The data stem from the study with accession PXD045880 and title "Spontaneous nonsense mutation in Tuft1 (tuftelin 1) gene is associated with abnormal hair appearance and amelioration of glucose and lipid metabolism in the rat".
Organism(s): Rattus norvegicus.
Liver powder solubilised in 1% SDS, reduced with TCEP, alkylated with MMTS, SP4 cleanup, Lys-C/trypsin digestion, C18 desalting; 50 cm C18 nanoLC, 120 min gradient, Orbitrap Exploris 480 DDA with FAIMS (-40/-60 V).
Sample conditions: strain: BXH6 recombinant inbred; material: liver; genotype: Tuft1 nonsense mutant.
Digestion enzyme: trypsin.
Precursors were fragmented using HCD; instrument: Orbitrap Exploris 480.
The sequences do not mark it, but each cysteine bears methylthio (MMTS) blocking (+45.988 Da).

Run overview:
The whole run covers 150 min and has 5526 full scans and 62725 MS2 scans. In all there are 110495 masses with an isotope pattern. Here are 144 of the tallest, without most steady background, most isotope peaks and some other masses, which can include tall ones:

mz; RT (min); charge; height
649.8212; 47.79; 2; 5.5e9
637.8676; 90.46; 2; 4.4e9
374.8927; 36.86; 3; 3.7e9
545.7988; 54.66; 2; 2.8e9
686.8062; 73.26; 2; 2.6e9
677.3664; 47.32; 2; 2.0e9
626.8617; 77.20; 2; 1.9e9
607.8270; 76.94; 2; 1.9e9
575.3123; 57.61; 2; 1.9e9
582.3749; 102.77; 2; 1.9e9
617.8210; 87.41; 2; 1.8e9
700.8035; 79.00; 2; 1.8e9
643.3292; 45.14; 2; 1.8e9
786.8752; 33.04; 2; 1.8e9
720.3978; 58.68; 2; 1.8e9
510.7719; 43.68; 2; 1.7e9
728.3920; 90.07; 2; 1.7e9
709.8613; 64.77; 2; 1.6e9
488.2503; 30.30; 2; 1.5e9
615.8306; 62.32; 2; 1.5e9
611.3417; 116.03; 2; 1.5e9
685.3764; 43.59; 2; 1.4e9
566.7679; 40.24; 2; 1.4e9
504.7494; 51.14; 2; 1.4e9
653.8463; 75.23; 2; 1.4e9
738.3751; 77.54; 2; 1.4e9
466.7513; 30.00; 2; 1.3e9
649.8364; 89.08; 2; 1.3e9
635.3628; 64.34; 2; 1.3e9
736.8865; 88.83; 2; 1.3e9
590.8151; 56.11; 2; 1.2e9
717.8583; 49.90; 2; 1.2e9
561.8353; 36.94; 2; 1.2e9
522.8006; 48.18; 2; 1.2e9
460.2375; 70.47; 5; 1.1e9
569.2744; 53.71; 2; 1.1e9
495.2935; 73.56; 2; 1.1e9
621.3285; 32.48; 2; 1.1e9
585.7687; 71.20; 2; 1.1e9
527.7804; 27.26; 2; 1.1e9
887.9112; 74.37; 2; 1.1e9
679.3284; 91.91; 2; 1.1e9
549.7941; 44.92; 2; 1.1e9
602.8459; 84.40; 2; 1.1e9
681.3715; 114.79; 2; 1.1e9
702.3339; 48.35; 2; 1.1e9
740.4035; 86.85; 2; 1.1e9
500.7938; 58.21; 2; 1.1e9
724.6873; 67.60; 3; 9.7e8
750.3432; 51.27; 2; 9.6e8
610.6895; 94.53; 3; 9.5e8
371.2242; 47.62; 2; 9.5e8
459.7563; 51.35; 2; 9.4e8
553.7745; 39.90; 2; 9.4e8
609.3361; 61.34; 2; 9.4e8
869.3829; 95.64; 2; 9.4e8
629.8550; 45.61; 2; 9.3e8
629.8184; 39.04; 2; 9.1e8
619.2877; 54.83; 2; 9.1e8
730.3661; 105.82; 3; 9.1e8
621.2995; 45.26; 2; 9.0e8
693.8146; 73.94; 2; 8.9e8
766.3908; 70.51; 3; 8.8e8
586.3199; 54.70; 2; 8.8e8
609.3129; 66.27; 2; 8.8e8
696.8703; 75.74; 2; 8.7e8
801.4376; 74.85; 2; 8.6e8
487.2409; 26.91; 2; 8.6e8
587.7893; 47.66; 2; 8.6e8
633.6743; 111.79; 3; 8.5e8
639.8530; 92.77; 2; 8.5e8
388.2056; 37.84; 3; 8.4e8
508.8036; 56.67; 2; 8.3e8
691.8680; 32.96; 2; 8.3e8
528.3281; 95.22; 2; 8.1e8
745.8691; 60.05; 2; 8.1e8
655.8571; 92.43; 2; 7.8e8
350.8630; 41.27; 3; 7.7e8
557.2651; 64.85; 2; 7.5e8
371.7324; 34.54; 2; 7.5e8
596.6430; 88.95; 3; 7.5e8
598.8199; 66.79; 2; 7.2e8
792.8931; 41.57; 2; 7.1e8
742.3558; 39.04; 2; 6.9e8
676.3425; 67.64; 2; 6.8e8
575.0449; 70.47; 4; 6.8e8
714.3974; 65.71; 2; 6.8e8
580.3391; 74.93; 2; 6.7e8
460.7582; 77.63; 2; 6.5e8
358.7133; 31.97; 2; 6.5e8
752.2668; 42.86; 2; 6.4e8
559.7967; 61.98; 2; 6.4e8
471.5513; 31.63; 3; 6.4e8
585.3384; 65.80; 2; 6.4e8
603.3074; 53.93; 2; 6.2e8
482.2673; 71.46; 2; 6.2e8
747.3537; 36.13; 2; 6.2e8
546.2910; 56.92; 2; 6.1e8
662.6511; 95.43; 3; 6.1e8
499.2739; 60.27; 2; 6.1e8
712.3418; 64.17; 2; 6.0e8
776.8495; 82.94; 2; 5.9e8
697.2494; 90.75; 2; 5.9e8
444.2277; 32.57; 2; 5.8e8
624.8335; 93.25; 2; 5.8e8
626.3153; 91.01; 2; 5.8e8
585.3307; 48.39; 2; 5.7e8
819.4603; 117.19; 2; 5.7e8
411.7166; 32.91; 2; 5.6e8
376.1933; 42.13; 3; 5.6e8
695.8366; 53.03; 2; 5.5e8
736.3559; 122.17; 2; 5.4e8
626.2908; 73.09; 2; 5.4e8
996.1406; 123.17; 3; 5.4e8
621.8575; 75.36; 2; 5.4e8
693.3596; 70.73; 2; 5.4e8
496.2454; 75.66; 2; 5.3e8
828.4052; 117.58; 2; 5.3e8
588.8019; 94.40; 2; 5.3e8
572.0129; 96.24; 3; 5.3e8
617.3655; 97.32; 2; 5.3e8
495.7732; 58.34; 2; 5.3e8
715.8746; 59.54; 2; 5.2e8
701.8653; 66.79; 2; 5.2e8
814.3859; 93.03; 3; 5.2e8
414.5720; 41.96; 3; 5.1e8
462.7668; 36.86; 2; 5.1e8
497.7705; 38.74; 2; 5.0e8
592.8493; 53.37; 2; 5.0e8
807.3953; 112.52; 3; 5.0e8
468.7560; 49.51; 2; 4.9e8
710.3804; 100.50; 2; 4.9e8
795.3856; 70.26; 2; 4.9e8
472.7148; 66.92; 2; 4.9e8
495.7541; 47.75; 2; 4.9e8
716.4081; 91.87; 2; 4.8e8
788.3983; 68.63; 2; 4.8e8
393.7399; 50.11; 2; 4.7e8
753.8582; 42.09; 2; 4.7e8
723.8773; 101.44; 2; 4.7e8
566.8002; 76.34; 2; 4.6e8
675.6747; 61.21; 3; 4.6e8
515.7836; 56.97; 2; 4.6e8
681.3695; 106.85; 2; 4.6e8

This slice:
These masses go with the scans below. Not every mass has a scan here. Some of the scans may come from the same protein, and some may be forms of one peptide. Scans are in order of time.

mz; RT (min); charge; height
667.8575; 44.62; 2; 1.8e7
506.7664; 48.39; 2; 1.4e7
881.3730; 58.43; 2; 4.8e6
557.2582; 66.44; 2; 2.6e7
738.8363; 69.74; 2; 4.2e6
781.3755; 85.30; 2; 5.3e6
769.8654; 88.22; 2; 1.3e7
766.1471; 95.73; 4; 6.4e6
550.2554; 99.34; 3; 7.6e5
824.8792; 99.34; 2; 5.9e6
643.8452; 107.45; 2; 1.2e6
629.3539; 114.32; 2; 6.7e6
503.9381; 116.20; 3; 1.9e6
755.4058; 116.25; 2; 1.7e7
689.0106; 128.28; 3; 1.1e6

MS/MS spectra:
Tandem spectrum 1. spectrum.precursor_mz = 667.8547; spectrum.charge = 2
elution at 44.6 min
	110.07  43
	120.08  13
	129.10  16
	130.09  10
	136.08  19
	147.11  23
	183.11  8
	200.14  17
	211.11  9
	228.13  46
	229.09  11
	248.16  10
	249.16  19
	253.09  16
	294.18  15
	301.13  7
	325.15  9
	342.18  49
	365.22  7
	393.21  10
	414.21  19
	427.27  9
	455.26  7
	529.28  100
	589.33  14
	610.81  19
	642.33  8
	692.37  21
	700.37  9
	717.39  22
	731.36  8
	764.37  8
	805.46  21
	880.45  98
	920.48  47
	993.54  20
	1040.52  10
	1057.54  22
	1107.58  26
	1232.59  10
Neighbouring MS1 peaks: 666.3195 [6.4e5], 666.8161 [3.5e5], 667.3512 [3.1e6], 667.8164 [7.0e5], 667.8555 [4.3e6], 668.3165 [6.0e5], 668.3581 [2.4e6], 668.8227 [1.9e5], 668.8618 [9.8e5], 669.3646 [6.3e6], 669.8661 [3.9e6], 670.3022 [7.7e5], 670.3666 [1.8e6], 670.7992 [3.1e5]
Fragment ions: y1 +K = 147.11, y2 +T = 248.16, y5 +NNL = 589.33, y6 +Q = 717.39, y7 +Y = 880.45, y8 +I = 993.54, y9 +N = 1107.58, b2 +LN = 228.13, b3 +N = 342.18, b4 +I = 455.26, y1-NH3 = 130.09, y6-NH3 = 700.37, b2-NH3 = 211.11, b3-NH3 = 325.15, a2 = 200.14, a4 = 427.27, int NN = 229.09, imm Y = 136.08
Putative IDs: {"LNNIYQNNLTK": "confident"}

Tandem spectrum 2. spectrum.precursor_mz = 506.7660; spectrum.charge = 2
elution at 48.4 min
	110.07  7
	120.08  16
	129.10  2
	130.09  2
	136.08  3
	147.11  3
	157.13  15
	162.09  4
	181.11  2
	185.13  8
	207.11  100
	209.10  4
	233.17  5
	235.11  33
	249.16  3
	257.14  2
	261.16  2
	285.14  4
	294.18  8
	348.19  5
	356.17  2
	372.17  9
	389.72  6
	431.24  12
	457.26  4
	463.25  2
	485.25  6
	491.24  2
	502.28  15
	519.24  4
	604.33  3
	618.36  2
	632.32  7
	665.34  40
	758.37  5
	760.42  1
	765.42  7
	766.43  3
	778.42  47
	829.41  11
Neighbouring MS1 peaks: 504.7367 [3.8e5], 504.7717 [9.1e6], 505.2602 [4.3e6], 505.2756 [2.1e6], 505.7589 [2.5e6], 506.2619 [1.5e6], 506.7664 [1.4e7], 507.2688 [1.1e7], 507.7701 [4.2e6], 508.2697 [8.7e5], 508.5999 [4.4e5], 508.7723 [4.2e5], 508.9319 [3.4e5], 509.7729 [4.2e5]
Fragment ions: y1 +K = 147.11, y2 +F = 294.18, y3 +H = 431.24, y4 +A = 502.28, y5 +Y = 665.34, y6 +L = 778.42, y6(2+) = 389.72, y7(2+) +F = 463.25, b2 +SF = 235.11, b3 +L = 348.19, y1-H2O = 129.10, y1-NH3 = 130.09, y4-NH3 = 485.25, a2 = 207.11, int AH-CO = 181.11, int AH = 209.10, int FL-CO = 233.17, int HF-CO = 257.14, int FL = 261.16, int HF = 285.14, int AHF = 356.17, int YAH = 372.17, int YAHF = 519.24, imm H = 110.07, imm F = 120.08, imm Y = 136.08
Putative IDs: {"SFLYAHFK": "confident"}

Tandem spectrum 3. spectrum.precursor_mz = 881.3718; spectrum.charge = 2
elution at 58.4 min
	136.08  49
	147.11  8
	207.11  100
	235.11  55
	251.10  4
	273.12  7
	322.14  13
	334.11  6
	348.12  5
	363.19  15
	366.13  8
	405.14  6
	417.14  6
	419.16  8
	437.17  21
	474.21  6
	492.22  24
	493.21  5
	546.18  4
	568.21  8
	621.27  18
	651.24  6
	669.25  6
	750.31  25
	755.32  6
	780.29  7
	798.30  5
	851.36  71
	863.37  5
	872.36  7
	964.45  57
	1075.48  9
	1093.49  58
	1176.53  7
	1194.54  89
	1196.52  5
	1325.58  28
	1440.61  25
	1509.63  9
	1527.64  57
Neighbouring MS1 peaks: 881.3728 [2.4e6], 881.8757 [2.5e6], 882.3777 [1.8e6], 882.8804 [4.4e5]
Fragment ions: y1 +K = 147.11, y3 +SE = 363.19, y5 +EE = 621.27, y6 +E = 750.31, y7 +T = 851.36, y8 +L = 964.45, y9 +E = 1093.49, y10 +T = 1194.54, y11 +M = 1325.58, y12 +D = 1440.61, y13 +S = 1527.64, b2 +AY = 235.11, b3 +S = 322.14, b4 +D = 437.17, b5 +M = 568.21, b6 +T = 669.25, b7 +E = 798.30, y9-H2O = 1075.48, y10-H2O = 1176.53, y13-H2O = 1509.63, y13-H2O(2+) = 755.32, b4-H2O = 419.16, b6-H2O = 651.24, b7-H2O = 780.29, a2 = 207.11, int YS = 251.10, int SDM = 334.11, int YSD-H2O = 348.12, int YSD = 366.13, imm Y = 136.08
Putative IDs: {"AYSDMTELTEEESEK": "confident"}

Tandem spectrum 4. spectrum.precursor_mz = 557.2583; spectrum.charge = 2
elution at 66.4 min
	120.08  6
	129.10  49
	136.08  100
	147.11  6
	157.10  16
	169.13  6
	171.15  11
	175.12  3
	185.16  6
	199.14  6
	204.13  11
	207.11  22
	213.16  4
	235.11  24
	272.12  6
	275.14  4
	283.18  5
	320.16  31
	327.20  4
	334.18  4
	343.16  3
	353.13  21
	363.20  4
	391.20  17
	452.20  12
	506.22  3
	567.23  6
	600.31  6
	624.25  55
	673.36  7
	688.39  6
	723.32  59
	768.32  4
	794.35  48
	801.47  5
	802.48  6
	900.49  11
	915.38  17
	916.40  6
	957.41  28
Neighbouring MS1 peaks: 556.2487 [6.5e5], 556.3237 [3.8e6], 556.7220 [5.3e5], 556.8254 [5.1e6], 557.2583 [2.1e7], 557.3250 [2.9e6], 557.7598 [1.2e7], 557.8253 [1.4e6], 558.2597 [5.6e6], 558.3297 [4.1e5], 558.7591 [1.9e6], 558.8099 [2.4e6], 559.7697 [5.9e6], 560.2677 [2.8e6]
Fragment ions: y1 +K = 147.11, y2 +G = 204.13, y3 +C = 353.13, y4 +V = 452.20, y5 +D = 567.23, y6 +G = 624.25, y7 +V = 723.32, y8 +A = 794.35, y9 +Y = 957.41, b2 +GV = 157.10, b3 +Y = 320.16, b4 +A = 391.20, a2 = 129.10, a4 = 363.20, int YA-CO = 207.11, int YA = 235.11, int VGD = 272.12, int VYA = 334.18, int AVGD = 343.16, imm Y = 136.08
Putative IDs: {"GVYAVGDVCGK": "confident"}

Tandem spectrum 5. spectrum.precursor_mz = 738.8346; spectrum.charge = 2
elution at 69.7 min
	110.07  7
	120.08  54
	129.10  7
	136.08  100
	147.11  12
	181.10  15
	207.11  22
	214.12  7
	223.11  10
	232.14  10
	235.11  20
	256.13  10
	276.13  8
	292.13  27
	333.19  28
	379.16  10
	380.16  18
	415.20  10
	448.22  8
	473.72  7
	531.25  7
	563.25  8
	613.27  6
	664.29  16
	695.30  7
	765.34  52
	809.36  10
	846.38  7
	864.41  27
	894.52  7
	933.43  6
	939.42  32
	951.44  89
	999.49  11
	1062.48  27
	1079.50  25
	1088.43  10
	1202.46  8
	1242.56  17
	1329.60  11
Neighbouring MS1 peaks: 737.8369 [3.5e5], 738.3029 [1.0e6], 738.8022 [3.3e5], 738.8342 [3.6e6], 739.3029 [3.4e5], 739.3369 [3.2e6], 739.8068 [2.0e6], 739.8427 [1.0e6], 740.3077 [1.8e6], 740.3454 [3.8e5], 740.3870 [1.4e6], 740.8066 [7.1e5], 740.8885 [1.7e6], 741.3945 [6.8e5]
Fragment ions: y1 +K = 147.11, y2 +W = 333.19, y3 +D = 448.22, y4 +D = 563.25, y5 +T = 664.29, y6 +T = 765.34, y7 +V = 864.41, y8 +S = 951.44, y9 +Q = 1079.50, y10 +Y = 1242.56, y11 +S = 1329.60, b2 +FS = 235.11, b5 +YQS = 613.27, y1-H2O = 129.10, y8-H2O = 933.43, y9-NH3 = 1062.48, y9-H2O(2+) = 531.25, b3-H2O = 380.16, b6-NH3 = 695.30, a2 = 207.11, int YQ = 292.13, int SYQ = 379.16, imm F = 120.08, imm Y = 136.08
Putative IDs: {"FSYQSVTTDDWK": "confident"}

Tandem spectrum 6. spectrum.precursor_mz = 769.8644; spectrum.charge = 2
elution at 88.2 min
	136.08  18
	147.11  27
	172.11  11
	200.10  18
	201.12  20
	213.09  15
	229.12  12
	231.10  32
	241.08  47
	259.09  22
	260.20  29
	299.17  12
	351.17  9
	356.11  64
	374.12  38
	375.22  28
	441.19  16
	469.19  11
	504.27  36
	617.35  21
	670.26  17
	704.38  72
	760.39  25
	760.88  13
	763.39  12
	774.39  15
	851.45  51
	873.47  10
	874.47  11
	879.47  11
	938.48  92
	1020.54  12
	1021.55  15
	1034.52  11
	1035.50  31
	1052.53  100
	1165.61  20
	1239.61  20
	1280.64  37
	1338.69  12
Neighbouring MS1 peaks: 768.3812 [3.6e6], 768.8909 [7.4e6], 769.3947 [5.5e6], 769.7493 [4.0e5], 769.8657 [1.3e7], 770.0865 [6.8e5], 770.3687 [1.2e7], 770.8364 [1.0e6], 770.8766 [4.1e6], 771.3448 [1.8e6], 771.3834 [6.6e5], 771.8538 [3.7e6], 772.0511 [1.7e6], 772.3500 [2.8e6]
Fragment ions: y1 +K = 147.11, y2 +L = 260.20, y3 +D = 375.22, y4 +E = 504.27, y5 +I = 617.35, y6 +S = 704.38, y7 +F = 851.45, y8 +S = 938.48, y9 +N = 1052.53, y10 +L = 1165.61, y11 +D = 1280.64, b2 +EE = 259.09, b3 +D = 374.12, y9-H2O = 1034.52, y9-NH3 = 1035.50, b2-H2O = 241.08, b3-H2O = 356.11, b4-H2O = 469.19, b6-H2O = 670.26, a2 = 231.10, int SI = 201.12, int DL = 229.12
Putative IDs: {"EEDLNSFSIEDLK": "confident"}

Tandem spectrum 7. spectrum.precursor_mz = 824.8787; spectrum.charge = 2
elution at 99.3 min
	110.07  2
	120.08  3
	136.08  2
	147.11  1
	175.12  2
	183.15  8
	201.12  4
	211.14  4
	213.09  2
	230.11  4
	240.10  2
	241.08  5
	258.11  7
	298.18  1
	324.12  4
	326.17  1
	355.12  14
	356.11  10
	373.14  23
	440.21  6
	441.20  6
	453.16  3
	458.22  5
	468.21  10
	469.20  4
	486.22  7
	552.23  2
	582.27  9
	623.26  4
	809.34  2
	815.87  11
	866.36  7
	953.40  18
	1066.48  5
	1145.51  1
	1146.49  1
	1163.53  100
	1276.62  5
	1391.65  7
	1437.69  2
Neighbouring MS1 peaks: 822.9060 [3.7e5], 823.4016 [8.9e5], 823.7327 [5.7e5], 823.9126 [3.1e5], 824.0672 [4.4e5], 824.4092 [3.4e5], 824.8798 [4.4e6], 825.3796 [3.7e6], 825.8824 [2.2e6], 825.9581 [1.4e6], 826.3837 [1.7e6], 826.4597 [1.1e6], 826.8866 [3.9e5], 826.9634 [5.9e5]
Fragment ions: y1 +R = 175.12, y2 +C = 324.12, y3 +E = 453.16, y4 +V = 552.23, y5 +A = 623.26, y6 +W = 809.34, y7 +G = 866.36, y8 +S = 953.40, y9 +I = 1066.48, y10 +P = 1163.53, y10(2+) = 582.27, y11 +I = 1276.62, y12 +D = 1391.65, b2 +QE = 258.11, b3 +D = 373.14, b4 +I = 486.22, y10-H2O = 1145.51, b2-H2O = 240.10, b2-NH3 = 241.08, b3-H2O = 355.12, b3-NH3 = 356.11, b4-H2O = 468.21, a2 = 230.11, a4 = 458.22, precursor-H2O(2+) = 815.87, int IP-CO = 183.15, int IS = 201.12, int IP = 211.14, int PIS = 298.18, int DIP = 326.17
Putative IDs: {"QEDIPISGWAVECR": "confident"}

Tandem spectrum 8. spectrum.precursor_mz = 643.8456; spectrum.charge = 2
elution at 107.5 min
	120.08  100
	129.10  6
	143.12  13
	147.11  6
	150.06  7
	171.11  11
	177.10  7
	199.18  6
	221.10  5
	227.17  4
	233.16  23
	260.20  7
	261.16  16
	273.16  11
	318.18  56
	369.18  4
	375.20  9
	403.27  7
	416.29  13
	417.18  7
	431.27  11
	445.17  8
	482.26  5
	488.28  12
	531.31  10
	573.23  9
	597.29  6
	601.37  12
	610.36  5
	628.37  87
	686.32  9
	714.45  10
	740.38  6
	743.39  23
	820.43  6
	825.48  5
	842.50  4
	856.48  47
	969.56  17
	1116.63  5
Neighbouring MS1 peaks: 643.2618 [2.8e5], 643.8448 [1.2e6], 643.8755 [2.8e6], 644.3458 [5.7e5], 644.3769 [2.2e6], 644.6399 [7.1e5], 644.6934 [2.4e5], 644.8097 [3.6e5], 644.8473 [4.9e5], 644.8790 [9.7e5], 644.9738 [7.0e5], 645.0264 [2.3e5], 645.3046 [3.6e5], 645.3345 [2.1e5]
Fragment ions: y1 +K = 147.11, y2 +N = 261.16, y3 +N = 375.20, y4 +L = 488.28, y5 +L = 601.37, y6 +L = 714.45, y7 +Q = 842.50, b4 = 445.17, b5 +Q = 573.23, b6 +L = 686.32, y1-H2O = 129.10, y7-NH3 = 825.48, a4 = 417.18, imm F = 120.08
Putative IDs: {"[Gln->pyro-Glu]-QEGFQLLLNNK": "confident"}

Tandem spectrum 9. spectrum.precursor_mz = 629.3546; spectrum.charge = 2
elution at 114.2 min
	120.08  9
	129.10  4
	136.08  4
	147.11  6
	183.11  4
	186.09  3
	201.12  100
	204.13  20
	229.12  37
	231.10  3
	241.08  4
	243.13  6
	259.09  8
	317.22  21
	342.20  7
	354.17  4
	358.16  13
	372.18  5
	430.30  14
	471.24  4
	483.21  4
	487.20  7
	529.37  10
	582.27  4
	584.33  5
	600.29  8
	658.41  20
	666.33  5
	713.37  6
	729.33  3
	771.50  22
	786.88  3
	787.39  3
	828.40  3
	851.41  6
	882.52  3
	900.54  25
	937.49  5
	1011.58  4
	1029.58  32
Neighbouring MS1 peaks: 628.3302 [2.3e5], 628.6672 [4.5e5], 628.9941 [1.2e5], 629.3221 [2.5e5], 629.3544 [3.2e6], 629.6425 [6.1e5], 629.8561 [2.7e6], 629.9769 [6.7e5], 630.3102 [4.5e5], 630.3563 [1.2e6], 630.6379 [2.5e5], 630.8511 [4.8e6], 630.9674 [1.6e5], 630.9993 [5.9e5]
Fragment ions: y1 +K = 147.11, y2 +G = 204.13, y3 +L = 317.22, y4 +I = 430.30, y5 +V = 529.37, y6 +E = 658.41, y7 +L = 771.50, y8 +E = 900.54, y9 +E = 1029.58, b2 +DL = 229.12, b3 +E = 358.16, b4 +E = 487.20, b5 +L = 600.29, b6 +E = 729.33, b7 +V = 828.40, y1-H2O = 129.10, y8-H2O = 882.52, y9-H2O = 1011.58, b5-H2O = 582.27, a2 = 201.12, int EE-CO = 231.10, int EE-H2O = 241.08, int LE = 243.13, int EE = 259.09, int LEV = 342.20, int LEE-H2O = 354.17, int LEE = 372.18, int ELEV = 471.24
Putative IDs: {"DLEELEVILGK": "confident"}

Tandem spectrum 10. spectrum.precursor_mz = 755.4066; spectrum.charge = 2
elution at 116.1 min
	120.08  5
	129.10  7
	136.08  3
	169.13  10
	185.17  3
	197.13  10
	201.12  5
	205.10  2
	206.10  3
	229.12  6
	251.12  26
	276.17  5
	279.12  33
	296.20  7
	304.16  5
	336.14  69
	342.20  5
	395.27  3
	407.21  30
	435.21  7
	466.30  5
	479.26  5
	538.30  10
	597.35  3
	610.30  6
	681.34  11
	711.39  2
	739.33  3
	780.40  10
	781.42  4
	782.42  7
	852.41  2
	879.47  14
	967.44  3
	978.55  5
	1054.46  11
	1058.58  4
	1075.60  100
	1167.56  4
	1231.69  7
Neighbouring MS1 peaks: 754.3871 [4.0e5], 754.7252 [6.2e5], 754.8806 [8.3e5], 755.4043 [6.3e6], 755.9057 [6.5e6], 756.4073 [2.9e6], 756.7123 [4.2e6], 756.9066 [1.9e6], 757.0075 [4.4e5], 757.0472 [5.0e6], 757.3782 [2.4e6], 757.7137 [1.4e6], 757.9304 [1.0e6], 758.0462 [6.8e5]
Fragment ions: y4 = 479.26, y5 +M = 610.30, y6 +A = 681.34, y7 +V = 780.40, y8 +V = 879.47, y9 +V = 978.55, y10 +P = 1075.60, y10(2+) = 538.30, y12 +GV = 1231.69, b2 +MF = 279.12, b3 +G = 336.14, b4 +V = 435.21, y1-H2O = 129.10, y2-H2O = 276.17, y10-NH3 = 1058.58, a2 = 251.12, a4 = 407.21, int VP-CO = 169.13, int VP = 197.13, int FG = 205.10, int VPV = 296.20, int FGV = 304.16, int VPVV = 395.27, int PVVVA = 466.30, int PVVVAM = 597.35, imm F = 120.08
Putative IDs: {"MFGVPVVVAMNAFK": "confident"}

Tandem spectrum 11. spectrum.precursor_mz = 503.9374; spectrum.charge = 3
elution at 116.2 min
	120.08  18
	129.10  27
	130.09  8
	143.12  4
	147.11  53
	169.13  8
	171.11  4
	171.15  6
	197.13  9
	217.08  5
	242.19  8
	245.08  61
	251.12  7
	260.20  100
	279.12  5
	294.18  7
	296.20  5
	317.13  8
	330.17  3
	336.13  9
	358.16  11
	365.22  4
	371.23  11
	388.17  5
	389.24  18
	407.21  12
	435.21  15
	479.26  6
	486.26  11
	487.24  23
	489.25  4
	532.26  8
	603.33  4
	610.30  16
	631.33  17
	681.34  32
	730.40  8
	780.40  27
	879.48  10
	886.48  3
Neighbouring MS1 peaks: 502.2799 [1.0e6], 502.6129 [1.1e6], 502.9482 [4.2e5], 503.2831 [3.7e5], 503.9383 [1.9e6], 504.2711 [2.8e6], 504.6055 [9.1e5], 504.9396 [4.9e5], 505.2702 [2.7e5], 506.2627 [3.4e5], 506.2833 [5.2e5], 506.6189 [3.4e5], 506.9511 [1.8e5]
Same neutral mass as scan 10, in a different charge state and at about the same time. Shared peaks include that scan's b2, b3, b4, y4, y5, y6, y7 and y8.
Fragment ions: y1 +K = 147.11, y2 +F = 294.18, y3 +A = 365.22, y4 +N = 479.26, y5 +M = 610.30, y6 +A = 681.34, y7 +V = 780.40, y8 +V = 879.48, b2 +MF = 279.12, b3 +G = 336.13, b4 +V = 435.21, b5 +P = 532.26, b6 +V = 631.33, b7 +V = 730.40, y1-H2O = 129.10, y1-NH3 = 130.09, a2 = 251.12, a4 = 407.21, a6 = 603.33, int VA-CO = 143.12, int VP-CO = 169.13, int VA = 171.11, int VP = 197.13, int VPV = 296.20, int AMN = 317.13, int AMNA = 388.17, imm F = 120.08
Putative IDs: {"MFGVPVVVAMNAFK": "confident"}

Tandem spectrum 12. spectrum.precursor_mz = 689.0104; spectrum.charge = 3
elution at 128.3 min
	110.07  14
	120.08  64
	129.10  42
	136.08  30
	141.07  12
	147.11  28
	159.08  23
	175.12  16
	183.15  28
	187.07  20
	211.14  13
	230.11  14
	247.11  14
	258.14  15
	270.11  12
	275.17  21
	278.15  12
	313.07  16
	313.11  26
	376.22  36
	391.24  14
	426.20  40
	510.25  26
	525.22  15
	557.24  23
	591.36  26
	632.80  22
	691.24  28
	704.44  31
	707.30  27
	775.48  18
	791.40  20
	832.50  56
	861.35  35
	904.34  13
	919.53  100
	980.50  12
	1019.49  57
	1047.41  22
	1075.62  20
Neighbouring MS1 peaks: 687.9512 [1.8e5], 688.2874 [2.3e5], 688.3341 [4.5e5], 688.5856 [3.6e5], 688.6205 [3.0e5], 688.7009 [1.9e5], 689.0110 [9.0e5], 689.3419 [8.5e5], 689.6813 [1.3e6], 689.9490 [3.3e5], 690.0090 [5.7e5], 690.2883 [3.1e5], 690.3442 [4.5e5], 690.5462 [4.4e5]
Fragment ions: y1 +K = 147.11, y2 +M = 278.15, y3 +L = 391.24, y5 +TV = 591.36, y6 +L = 704.44, y7 +A = 775.48, y8 +G = 832.50, y9 +S = 919.53, y11 +GV = 1075.62, y15(2+) = 791.40, b2 +GE = 187.07, b10 = 1047.41, y1-H2O = 129.10, a2 = 159.08, int PISCED = 691.24
Putative IDs: {"GEPISCEDLGVSGALTVLMK": "confident"}

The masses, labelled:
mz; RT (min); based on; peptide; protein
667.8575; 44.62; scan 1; LNNIYQNNLTK; Gsr
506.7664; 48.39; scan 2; SFLYAHFK; Lta4h
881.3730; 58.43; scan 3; AYSDMTELTEEESEK; Rmdn3
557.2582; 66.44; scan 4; GVYAVGDVCGK; Gsr
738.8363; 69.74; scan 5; FSYQSVTTDDWK; Lta4h
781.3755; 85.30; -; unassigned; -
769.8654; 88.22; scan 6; EEDLNSFSIEDLK; Lta4h
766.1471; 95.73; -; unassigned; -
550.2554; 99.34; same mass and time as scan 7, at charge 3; QEDIPISGWAVECR; Pcca
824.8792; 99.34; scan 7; QEDIPISGWAVECR; Pcca
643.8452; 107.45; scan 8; [Gln->pyro-Glu]-QEGFQLLLNNK; Rmdn3
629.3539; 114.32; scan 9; DLEELEVILGK; Rmdn3
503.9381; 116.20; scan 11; MFGVPVVVAMNAFK; Mthfd1
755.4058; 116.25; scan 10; MFGVPVVVAMNAFK; Mthfd1
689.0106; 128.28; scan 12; GEPISCEDLGVSGALTVLMK; Mthfd1

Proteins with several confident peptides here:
- Scans 1 and 4: 2 peptides of Glutathione reductase (Gsr, P70619). These scans cover residues 52-62 and 271-281 of its 424 residues.
- Scans 2, 5 and 6: 3 peptides of Leukotriene A-4 hydrolase (Lta4h, P30349). These scans cover residues 415-434 and 481-493 of its 611 residues.
- Scans 3, 8 and 9: 3 peptides of Regulator of microtubule dynamics protein 3 (Rmdn3, Q66H15). These scans cover residues 258-268, 284-298 and 461-471 of its 471 residues.
- Scans 10, 11 and 12: 2 peptides of C-1-tetrahydrofolate synthase, cytoplasmic (Mthfd1, P27653). These scans cover residues 597-616 and 747-760 of its 935 residues.